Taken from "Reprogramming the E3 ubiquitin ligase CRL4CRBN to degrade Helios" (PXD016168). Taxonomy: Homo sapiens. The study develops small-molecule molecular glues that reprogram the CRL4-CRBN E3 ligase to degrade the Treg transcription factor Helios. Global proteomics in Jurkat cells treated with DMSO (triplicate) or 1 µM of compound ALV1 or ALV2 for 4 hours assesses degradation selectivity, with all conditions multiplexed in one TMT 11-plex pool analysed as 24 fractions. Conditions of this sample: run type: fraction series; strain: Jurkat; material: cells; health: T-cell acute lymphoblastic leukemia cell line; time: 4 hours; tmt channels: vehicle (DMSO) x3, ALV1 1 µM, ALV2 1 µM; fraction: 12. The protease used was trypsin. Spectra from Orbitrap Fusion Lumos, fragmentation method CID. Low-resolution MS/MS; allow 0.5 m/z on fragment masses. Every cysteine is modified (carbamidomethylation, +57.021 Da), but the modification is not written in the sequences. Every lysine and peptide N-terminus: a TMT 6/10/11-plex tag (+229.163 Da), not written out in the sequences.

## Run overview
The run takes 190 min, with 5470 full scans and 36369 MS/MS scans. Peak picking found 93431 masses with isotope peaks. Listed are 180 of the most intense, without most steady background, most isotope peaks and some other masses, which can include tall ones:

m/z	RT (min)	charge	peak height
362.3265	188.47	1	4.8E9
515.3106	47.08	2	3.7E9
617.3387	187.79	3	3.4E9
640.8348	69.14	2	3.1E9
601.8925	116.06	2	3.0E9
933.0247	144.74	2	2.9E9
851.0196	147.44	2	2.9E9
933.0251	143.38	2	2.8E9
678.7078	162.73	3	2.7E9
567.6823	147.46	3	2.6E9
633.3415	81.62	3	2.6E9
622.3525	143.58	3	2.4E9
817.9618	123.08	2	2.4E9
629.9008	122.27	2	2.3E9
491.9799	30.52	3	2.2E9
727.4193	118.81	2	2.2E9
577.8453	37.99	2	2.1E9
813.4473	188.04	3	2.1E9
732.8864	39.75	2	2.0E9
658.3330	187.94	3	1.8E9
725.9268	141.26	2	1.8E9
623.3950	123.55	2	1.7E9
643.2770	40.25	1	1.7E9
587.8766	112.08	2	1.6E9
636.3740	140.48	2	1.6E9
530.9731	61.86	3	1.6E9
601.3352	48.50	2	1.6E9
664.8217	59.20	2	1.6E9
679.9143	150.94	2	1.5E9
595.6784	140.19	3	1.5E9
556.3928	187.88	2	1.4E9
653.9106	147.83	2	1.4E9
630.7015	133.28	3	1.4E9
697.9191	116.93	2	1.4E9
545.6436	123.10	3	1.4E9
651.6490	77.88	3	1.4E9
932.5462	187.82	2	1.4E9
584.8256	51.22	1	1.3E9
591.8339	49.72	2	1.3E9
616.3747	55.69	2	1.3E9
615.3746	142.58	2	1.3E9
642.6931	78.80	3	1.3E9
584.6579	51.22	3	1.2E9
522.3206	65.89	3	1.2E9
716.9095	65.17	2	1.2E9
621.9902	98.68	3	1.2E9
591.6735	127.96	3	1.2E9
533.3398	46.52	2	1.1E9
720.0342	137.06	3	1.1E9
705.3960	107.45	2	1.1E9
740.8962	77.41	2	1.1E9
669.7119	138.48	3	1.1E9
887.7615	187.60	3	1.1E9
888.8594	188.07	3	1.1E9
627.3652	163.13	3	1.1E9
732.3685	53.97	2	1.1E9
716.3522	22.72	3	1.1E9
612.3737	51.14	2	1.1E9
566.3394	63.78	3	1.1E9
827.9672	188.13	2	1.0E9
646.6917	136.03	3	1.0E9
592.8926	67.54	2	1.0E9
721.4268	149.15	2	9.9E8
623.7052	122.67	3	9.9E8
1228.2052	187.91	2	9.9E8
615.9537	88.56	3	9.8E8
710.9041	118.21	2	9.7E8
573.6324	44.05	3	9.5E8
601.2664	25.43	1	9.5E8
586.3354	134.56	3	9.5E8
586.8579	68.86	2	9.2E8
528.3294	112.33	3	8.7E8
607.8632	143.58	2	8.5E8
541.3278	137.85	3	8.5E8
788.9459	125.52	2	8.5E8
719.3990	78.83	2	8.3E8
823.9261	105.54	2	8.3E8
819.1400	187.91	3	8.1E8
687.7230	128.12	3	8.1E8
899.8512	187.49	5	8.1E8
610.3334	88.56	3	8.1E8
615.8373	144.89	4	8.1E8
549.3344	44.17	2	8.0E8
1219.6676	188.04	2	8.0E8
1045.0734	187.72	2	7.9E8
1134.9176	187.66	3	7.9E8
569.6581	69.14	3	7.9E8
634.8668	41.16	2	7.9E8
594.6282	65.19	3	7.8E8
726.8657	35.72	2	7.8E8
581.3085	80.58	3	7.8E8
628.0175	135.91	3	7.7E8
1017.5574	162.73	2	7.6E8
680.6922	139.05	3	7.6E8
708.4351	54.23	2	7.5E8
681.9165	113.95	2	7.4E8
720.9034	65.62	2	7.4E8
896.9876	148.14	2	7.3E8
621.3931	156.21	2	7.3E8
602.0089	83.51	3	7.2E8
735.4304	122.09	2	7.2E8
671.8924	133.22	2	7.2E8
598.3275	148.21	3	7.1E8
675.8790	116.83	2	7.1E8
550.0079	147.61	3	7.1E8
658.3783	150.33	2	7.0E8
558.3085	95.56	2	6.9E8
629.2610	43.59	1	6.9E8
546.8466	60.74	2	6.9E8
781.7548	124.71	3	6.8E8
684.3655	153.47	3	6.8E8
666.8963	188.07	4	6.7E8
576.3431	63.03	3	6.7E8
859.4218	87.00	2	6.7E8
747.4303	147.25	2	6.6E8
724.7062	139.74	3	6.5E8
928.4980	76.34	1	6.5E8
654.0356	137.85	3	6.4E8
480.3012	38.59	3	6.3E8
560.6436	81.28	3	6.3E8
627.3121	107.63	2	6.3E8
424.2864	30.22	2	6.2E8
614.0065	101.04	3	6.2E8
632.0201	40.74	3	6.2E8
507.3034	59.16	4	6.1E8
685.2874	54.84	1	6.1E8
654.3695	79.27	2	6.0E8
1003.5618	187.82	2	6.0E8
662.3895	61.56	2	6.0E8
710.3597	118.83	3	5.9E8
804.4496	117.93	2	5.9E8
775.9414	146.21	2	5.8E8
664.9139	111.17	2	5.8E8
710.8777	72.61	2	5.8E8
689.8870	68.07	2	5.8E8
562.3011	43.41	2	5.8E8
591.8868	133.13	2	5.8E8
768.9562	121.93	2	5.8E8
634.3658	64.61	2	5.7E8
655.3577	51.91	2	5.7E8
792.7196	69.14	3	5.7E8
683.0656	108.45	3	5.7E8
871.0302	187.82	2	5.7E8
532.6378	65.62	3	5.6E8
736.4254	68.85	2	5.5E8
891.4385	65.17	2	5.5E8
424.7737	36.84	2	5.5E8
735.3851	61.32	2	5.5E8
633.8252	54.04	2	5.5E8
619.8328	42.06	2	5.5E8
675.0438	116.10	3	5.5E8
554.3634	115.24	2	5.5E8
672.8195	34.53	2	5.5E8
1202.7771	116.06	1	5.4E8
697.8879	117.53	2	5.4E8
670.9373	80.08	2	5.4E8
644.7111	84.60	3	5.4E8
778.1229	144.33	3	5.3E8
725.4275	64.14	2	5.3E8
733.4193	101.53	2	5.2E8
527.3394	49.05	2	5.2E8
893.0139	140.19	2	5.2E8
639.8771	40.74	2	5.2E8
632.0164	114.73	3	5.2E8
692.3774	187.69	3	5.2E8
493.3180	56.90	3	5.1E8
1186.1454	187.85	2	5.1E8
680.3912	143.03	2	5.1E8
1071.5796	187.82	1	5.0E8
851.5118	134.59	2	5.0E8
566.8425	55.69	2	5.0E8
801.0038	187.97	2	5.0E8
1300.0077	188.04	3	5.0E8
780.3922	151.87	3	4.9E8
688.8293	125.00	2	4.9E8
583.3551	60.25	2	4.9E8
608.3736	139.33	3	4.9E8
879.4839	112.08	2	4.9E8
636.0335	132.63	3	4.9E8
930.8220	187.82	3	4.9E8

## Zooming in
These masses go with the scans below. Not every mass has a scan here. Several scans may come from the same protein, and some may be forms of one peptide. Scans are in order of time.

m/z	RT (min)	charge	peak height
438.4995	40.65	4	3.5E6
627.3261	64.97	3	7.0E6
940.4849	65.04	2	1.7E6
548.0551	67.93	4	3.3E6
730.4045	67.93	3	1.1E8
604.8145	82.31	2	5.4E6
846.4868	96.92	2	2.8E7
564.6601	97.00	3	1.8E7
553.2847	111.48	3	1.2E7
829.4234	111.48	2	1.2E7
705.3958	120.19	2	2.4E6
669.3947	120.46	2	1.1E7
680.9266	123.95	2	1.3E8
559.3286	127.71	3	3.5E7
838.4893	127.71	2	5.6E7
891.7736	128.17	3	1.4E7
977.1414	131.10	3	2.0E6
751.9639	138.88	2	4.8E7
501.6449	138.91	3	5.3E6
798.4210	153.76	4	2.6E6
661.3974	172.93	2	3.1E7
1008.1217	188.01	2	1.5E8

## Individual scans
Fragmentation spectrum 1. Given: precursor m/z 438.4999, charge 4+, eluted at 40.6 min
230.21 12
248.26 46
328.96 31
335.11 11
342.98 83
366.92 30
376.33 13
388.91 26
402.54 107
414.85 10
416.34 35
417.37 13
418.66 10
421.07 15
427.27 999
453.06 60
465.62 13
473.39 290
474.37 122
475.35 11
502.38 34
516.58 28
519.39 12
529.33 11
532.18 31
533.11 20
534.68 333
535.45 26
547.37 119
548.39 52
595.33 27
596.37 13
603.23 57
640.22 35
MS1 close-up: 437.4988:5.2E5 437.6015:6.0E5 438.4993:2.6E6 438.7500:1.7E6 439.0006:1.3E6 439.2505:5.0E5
Putative peptide: no confident match

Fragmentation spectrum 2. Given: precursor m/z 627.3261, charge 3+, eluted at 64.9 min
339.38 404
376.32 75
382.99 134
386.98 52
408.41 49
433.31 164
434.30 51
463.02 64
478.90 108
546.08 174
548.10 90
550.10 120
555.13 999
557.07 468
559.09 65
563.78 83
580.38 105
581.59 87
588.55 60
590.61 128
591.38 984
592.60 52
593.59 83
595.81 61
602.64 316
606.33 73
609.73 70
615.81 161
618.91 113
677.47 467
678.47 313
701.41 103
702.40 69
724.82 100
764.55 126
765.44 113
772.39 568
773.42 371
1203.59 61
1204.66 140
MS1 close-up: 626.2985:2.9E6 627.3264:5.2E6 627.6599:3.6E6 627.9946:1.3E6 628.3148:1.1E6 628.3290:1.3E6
Putative peptide: SAPSEAPSCSPFGK, 0.99
From: 55 kDa erythrocyte membrane protein (MPP1, Q00013)
Labelled peaks: 376.32 -> y1, 433.31 -> y2, 580.38 -> y3, 677.47 -> y4, 339.38 -> y4 2+, 764.55 -> y5, 382.99 -> y5 2+, 463.02 -> y6 2+, 555.13 -> y8 2+, 590.61 -> y9 2+, 701.41 -> b5, 772.39 -> b6, 478.90 -> b8 2+, 559.09 -> b9 2+, 1203.59 -> b10, 602.64 -> b10 2+, 724.82 -> b12 2+, 593.59 -> b10-H2O 2+, 434.30 -> y2 iso1

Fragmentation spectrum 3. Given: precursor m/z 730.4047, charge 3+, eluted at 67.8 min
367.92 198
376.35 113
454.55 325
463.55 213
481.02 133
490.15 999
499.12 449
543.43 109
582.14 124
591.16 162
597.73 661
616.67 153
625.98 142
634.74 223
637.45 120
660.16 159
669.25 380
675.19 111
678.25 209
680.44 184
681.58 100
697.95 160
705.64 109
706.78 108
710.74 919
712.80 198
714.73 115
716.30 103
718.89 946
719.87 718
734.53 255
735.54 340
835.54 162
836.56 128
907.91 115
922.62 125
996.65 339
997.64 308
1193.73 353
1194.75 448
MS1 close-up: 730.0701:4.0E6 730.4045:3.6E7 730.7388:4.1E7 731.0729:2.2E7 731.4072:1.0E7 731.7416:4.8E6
Putative peptide: TVLHTGSAPSSSTPFNK, 0.99
From: Chromodomain-helicase-DNA-binding protein 1 (CHD1, O14646)
Labelled peaks: 376.35 -> y1, 637.45 -> y3, 734.53 -> y4, 367.92 -> y4 2+, 835.54 -> y5, 922.62 -> y6, 1193.73 -> y9, 597.73 -> y9 2+, 543.43 -> b3, 680.44 -> b4, 463.55 -> b7 2+, 996.65 -> b8, 499.12 -> b8 2+, 591.16 -> b10 2+, 634.74 -> b11 2+, 678.25 -> b12 2+, 907.91 -> b16 2+, 681.58 -> b4 iso1

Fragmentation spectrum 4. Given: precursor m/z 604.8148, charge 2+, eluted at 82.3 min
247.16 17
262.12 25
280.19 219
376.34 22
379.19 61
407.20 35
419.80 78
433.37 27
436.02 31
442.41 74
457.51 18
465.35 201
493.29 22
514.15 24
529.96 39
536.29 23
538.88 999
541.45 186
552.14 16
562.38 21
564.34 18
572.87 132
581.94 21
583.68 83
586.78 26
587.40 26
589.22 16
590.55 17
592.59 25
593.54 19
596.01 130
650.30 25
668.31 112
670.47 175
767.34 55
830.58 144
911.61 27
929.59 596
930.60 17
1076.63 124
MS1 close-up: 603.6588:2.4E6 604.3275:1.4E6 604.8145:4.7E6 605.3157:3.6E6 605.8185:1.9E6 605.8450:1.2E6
Putative peptide: LVVECVM(+15.99)N, 0.99
From: Fatty acid-binding protein 5 (FABP5, Q01469)
Labelled peaks: 280.19 -> y2, 379.19 -> y3, 668.31 -> y5, 767.34 -> y6, 442.41 -> b2, 541.45 -> b3, 670.47 -> b4, 830.58 -> b5, 929.59 -> b6, 1076.63 -> b7, 262.12 -> y2-H2O, 650.30 -> y5-H2O, 911.61 -> b6-H2O, 596.01 -> precursor-H2O 2+, 930.60 -> b6 iso1

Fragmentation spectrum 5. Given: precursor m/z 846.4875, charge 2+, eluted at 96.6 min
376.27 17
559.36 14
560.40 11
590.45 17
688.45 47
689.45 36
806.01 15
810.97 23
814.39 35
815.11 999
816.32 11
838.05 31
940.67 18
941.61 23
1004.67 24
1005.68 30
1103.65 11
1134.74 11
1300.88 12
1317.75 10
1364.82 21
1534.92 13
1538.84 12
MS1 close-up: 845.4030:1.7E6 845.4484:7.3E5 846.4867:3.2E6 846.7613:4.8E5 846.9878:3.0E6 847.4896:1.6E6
Putative peptide: VTEEPM(+15.99)GITLK, 0.90
From: 55 kDa erythrocyte membrane protein (MPP1, Q00013)
Labelled peaks: 376.27 -> y1, 590.45 -> y3, 1004.67 -> y7, 559.36 -> b3, 688.45 -> b4

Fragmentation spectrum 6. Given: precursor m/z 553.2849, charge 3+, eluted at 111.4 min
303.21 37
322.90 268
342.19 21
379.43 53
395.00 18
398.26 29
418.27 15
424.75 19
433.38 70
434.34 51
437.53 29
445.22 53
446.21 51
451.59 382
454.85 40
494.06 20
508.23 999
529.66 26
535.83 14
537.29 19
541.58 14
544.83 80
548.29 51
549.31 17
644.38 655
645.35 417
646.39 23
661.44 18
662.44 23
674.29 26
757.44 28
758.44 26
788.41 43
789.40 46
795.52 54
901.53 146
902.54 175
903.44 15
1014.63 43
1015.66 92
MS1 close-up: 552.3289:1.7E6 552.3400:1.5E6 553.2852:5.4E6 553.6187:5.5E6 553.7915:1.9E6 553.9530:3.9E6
Putative peptide: NWEEIIPEDQR, 0.98
From: Chromodomain-helicase-DNA-binding protein 1 (CHD1, O14646)
Labelled peaks: 303.21 -> y2, 418.27 -> y3, 644.38 -> y5, 322.90 -> y5 2+, 757.44 -> y6, 379.43 -> y6 2+, 788.41 -> b4, 901.53 -> b5, 451.59 -> b5 2+, 1014.63 -> b6, 508.23 -> b6 2+

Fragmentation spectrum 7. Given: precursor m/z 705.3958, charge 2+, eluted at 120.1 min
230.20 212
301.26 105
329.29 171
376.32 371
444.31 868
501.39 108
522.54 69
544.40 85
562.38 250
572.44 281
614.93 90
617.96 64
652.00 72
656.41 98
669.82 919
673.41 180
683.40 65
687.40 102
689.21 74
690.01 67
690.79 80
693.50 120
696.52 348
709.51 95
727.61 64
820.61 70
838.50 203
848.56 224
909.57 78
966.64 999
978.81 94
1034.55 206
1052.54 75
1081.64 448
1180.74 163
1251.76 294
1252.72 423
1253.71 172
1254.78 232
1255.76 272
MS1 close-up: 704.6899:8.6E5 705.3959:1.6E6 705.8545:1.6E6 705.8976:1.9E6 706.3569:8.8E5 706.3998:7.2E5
Putative peptide: VDGAEFWK, 0.99
From: Chromodomain-helicase-DNA-binding protein 1 (CHD1, O14646)
Labelled peaks: 376.32 -> y1, 562.38 -> y2, 709.51 -> y3, 838.50 -> y4, 909.57 -> y5, 966.64 -> y6, 1081.64 -> y7, 329.29 -> b1, 444.31 -> b2, 501.39 -> b3, 572.44 -> b4, 848.56 -> b6, 1034.55 -> b7, 683.40 -> b5-H2O, 301.26 -> a1, 673.41 -> a5, 544.40 -> y2-H2O or a4, 696.52 -> precursor-H2O 2+

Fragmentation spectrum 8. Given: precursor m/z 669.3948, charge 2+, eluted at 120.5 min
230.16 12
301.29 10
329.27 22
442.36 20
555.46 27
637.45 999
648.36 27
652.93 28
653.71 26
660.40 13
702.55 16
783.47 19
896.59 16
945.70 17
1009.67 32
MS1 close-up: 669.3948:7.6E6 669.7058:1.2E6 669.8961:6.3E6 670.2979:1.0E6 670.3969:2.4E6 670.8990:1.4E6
Putative peptide: VLIFSQM(+15.99)VR, 0.45 or VLIFTQMTR, 0.45
Different peptides fit this precursor.
From: Chromodomain-helicase-DNA-binding protein 1 (CHD1, O14646) (or a close relative), if the peptide is right
Labelled peaks, assuming the first: 783.47 -> y6, 1009.67 -> y8, 329.27 -> b1, 442.36 -> b2, 555.46 -> b3, 702.55 -> b4, 301.29 -> a1

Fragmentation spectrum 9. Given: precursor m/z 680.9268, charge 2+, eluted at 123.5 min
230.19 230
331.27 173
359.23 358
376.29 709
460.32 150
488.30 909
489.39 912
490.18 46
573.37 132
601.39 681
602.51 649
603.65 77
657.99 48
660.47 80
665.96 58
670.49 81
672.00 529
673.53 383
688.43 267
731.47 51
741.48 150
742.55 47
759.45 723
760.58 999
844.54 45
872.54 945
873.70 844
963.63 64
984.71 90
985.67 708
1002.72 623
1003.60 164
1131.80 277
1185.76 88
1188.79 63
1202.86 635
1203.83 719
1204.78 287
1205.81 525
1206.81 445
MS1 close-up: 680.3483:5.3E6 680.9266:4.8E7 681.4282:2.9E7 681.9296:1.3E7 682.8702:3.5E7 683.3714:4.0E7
Putative peptide: EELSAILK, 0.99
From: Chromodomain-helicase-DNA-binding protein 1 (CHD1, O14646)
Labelled peaks: 376.29 -> y1, 489.39 -> y2, 602.51 -> y3, 673.53 -> y4, 760.58 -> y5, 1002.72 -> y7, 359.23 -> b1, 488.30 -> b2, 601.39 -> b3, 688.43 -> b4, 759.45 -> b5, 872.54 -> b6, 985.67 -> b7, 984.71 -> y7-H2O, 670.49 -> b4-H2O, 741.48 -> b5-H2O, 331.27 -> a1, 460.32 -> a2, 573.37 -> a3, 660.47 -> a4, 731.47 -> a5, 844.54 -> a6, 672.00 -> precursor-H2O 2+, 603.65 -> y3 iso1, 1003.60 -> y7 iso1

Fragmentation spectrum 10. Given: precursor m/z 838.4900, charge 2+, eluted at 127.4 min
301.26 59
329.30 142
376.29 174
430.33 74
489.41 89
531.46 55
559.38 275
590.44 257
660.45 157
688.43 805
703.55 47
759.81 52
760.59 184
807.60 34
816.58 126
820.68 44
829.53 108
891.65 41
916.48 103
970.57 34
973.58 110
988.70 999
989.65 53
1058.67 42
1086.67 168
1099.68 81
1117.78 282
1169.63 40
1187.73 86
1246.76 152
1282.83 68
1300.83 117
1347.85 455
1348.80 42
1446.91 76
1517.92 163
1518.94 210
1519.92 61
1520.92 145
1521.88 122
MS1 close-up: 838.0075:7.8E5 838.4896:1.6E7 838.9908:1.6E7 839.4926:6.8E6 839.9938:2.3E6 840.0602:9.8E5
Against scan 5, this peptide measures about 15.99 Da lighter. The peaks in common include scan 5's b3, b4, y1 and y3. Shifted by that mass: scan 5's y7 to 988.70.
Putative peptide: VTEEPMGITLK, 0.99
From: 55 kDa erythrocyte membrane protein (MPP1, Q00013)
Labelled peaks: 376.29 -> y1, 489.41 -> y2, 590.44 -> y3, 703.55 -> y4, 760.59 -> y5, 891.65 -> y6, 988.70 -> y7, 1117.78 -> y8, 1246.76 -> y9, 1347.85 -> y10, 329.30 -> b1, 430.33 -> b2, 559.38 -> b3, 688.43 -> b4, 916.48 -> b6, 973.58 -> b7, 1086.67 -> b8, 1187.73 -> b9, 1300.83 -> b10, 970.57 -> y7-H2O, 1099.68 -> y8-H2O, 1169.63 -> b9-H2O, 1282.83 -> b10-H2O, 301.26 -> a1, 531.46 -> a3, 660.45 -> a4, 1058.67 -> a8, 829.53 -> precursor-H2O 2+, 989.65 -> y7 iso1, 1348.80 -> y10 iso1

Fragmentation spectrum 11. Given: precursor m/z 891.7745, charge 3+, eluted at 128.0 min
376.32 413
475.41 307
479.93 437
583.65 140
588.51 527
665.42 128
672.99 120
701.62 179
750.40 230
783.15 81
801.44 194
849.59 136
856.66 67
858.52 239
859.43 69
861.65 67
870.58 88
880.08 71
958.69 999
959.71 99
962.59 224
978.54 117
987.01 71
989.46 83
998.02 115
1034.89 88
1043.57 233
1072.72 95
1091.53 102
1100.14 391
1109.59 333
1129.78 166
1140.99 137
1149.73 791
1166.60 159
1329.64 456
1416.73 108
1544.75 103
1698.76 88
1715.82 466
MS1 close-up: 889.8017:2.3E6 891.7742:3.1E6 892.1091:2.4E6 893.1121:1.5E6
Putative peptide: SGM(+15.99)NDPDFGYSQGNPCILVK, 0.99
From: Sodium/potassium-transporting ATPase subunit beta-3 (ATP1B3, P54709)
Labelled peaks: 376.32 -> y1, 475.41 -> y2, 588.51 -> y3, 701.62 -> y4, 861.65 -> y5, 958.69 -> y6, 479.93 -> y6 2+, 1072.72 -> y7, 1129.78 -> y8, 672.99 -> y10 2+, 783.15 -> y12 2+, 856.66 -> y13 2+, 750.40 -> b5, 1109.59 -> b8, 1166.60 -> b9, 1329.64 -> b10, 665.42 -> b10 2+, 1416.73 -> b11, 1544.75 -> b12, 801.44 -> b13 2+, 1715.82 -> b14, 858.52 -> b14 2+, 987.01 -> b16 2+, 1043.57 -> b17 2+, 1100.14 -> b18 2+, 1149.73 -> b19 2+, 1698.76 -> b14-NH3, 849.59 -> b14-H2O 2+, 962.59 -> b7 or y15 2+, 959.71 -> y6 iso1

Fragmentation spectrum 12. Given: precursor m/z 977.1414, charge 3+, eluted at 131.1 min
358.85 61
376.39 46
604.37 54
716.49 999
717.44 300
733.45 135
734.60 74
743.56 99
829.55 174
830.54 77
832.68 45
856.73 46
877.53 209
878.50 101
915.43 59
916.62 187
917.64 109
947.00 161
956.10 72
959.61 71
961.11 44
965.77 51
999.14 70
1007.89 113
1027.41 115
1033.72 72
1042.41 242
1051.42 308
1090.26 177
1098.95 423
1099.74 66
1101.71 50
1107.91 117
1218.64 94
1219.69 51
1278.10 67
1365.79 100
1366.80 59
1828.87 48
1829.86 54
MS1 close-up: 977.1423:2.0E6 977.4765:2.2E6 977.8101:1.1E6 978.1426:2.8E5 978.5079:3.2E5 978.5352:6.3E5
Putative peptide: SSSLEGSPDEFSNDFGQSLPNEK, 0.99
From: Isoform 5 of Caspase-8 (CASP8, Q14790-5)
Labelled peaks: 716.49 -> y4, 358.85 -> y4 2+, 829.55 -> y5, 916.62 -> y6, 1101.71 -> y8, 856.73 -> y13 2+, 1027.41 -> y16 2+, 1098.95 -> y18 2+, 604.37 -> b4, 733.45 -> b5, 877.53 -> b7, 1218.64 -> b10, 1365.79 -> b11, 1828.87 -> b15, 1007.89 -> b17 2+, 1051.42 -> b18 2+, 1107.91 -> b19 2+, 1090.26 -> y18-H2O 2+, 832.68 -> b14-H2O 2+, 1042.41 -> b18-H2O 2+ or b18-NH3 2+, 717.44 -> y4 iso1, 734.60 -> b5 iso1, 830.54 -> y5 iso1, 878.50 -> b7 iso1, 917.64 -> y6 iso1, 1219.69 -> b10 iso1, 1366.80 -> b11 iso1, 1829.86 -> b15 iso1

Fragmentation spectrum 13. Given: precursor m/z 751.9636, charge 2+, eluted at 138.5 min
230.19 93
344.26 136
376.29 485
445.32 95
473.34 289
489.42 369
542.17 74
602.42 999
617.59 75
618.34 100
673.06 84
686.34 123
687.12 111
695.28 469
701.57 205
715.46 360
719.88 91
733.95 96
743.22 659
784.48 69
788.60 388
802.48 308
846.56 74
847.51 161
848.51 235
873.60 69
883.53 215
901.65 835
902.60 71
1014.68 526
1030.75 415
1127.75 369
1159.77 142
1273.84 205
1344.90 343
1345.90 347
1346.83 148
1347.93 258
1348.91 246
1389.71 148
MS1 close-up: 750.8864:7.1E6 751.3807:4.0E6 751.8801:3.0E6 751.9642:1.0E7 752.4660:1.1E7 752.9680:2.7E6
Putative peptide: NEELSVLLK, 0.99
From: Protein CIP2A (CIP2A, Q8TCG1)
Labelled peaks: 376.29 -> y1, 489.42 -> y2, 701.57 -> y4, 788.60 -> y5, 901.65 -> y6, 1030.75 -> y7, 1159.77 -> y8, 344.26 -> b1, 473.34 -> b2, 715.46 -> b4, 802.48 -> b5, 1014.68 -> b7, 1127.75 -> b8, 784.48 -> b5-H2O, 883.53 -> b6-H2O, 445.32 -> a2, 873.60 -> a6, 602.42 -> y3 or b3, 743.22 -> precursor-H2O 2+, 902.60 -> y6 iso1

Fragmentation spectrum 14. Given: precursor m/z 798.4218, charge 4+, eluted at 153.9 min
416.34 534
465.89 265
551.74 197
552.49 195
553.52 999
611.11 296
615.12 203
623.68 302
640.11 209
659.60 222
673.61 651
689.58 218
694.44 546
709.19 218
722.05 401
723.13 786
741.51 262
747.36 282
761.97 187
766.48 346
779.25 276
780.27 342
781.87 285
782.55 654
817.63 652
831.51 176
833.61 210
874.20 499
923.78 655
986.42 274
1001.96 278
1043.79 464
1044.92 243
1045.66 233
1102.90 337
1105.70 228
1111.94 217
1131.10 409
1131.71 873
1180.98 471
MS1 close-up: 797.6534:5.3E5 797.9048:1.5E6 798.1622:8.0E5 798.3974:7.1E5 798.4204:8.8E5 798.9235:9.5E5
Putative peptide: MYVAHVGDSGVVLGIQDDPKDDFVR, 0.90
From: Protein phosphatase 1D (PPM1D, O15297)
Labelled peaks: 1105.70 -> y7, 553.52 -> y7 2+, 611.11 -> y8 2+, 817.63 -> y12 2+, 874.20 -> y13 2+, 923.78 -> y14 2+, 1001.96 -> y16 2+, 1131.10 -> y19 2+, 1180.98 -> y20 2+, 623.68 -> b3, 694.44 -> b4, 831.51 -> b5, 416.34 -> b5 2+, 465.89 -> b6 2+, 673.61 -> b11 2+, 723.13 -> b12 2+, 986.42 -> b17 2+, 1043.79 -> b18 2+, 1102.90 -> b8 or y18 2+

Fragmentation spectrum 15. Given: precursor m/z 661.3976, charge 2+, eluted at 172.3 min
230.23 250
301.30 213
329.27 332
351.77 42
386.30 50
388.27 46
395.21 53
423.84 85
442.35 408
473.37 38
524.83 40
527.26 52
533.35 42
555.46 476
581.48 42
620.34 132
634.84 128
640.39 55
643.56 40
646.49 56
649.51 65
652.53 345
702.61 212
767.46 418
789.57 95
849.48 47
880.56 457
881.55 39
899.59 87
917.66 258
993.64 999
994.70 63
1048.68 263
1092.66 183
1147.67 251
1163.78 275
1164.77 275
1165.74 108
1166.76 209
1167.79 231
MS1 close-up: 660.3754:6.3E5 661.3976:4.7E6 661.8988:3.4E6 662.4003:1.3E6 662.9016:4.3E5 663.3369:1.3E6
Putative peptide: VLIFSQMVR, 0.99
From: Chromodomain-helicase-DNA-binding protein 1 (CHD1, O14646) (or a close relative)
Labelled peaks: 533.35 -> y4, 620.34 -> y5, 767.46 -> y6, 880.56 -> y7, 993.64 -> y8, 329.27 -> b1, 442.35 -> b2, 555.46 -> b3, 702.61 -> b4, 789.57 -> b5, 917.66 -> b6, 1048.68 -> b7, 1147.67 -> b8, 388.27 -> y3-NH3, 899.59 -> b6-H2O, 301.30 -> a1, 652.53 -> precursor-H2O 2+, 881.55 -> y7 iso1, 994.70 -> y8 iso1

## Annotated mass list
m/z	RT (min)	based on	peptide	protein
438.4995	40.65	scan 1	no label	-
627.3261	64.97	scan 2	SAPSEAPSCSPFGK	MPP1
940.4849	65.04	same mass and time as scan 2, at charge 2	SAPSEAPSCSPFGK	MPP1
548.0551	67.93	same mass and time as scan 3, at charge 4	TVLHTGSAPSSSTPFNK	CHD1
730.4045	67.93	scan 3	TVLHTGSAPSSSTPFNK	CHD1
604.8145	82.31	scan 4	LVVECVM(+15.99)N	FABP5
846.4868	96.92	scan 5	VTEEPM(+15.99)GITLK	MPP1
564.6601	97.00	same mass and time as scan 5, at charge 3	VTEEPM(+15.99)GITLK	MPP1
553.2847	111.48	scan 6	NWEEIIPEDQR	CHD1
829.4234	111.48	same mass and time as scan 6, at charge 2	NWEEIIPEDQR	CHD1
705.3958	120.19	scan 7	VDGAEFWK	CHD1
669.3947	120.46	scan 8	VLIFSQM(+15.99)VR (only a guess)	CHD1 (or a close relative), if the peptide is right
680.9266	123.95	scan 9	EELSAILK	CHD1
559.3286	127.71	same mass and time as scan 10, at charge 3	VTEEPMGITLK	MPP1
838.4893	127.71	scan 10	VTEEPMGITLK	MPP1
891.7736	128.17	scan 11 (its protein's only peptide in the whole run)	SGM(+15.99)NDPDFGYSQGNPCILVK	ATP1B3 (rests on one peptide)
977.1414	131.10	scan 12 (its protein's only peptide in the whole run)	SSSLEGSPDEFSNDFGQSLPNEK	CASP8 (rests on one peptide)
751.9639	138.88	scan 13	NEELSVLLK	CIP2A
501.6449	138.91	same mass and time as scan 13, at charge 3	NEELSVLLK	CIP2A
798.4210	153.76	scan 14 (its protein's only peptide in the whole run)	MYVAHVGDSGVVLGIQDDPKDDFVR	PPM1D (rests on one peptide)
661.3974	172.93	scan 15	VLIFSQMVR	CHD1 (or a close relative)
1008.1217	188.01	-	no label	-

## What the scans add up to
- Scans 2, 5 and 10: 2 peptides of 55 kDa erythrocyte membrane protein (MPP1, Q00013). These scans cover residues 77-87 and 234-247 of its 466 residues.
- Scans 3, 6, 7, 9 and 15: 5 peptides of Chromodomain-helicase-DNA-binding protein 1 (CHD1, O14646). These scans cover residues 81-88, 807-815, 946-970 and 1042-1052 of its 1710 residues. 1 of the peptides could also come from a close relative. Scan 8 may belong here too.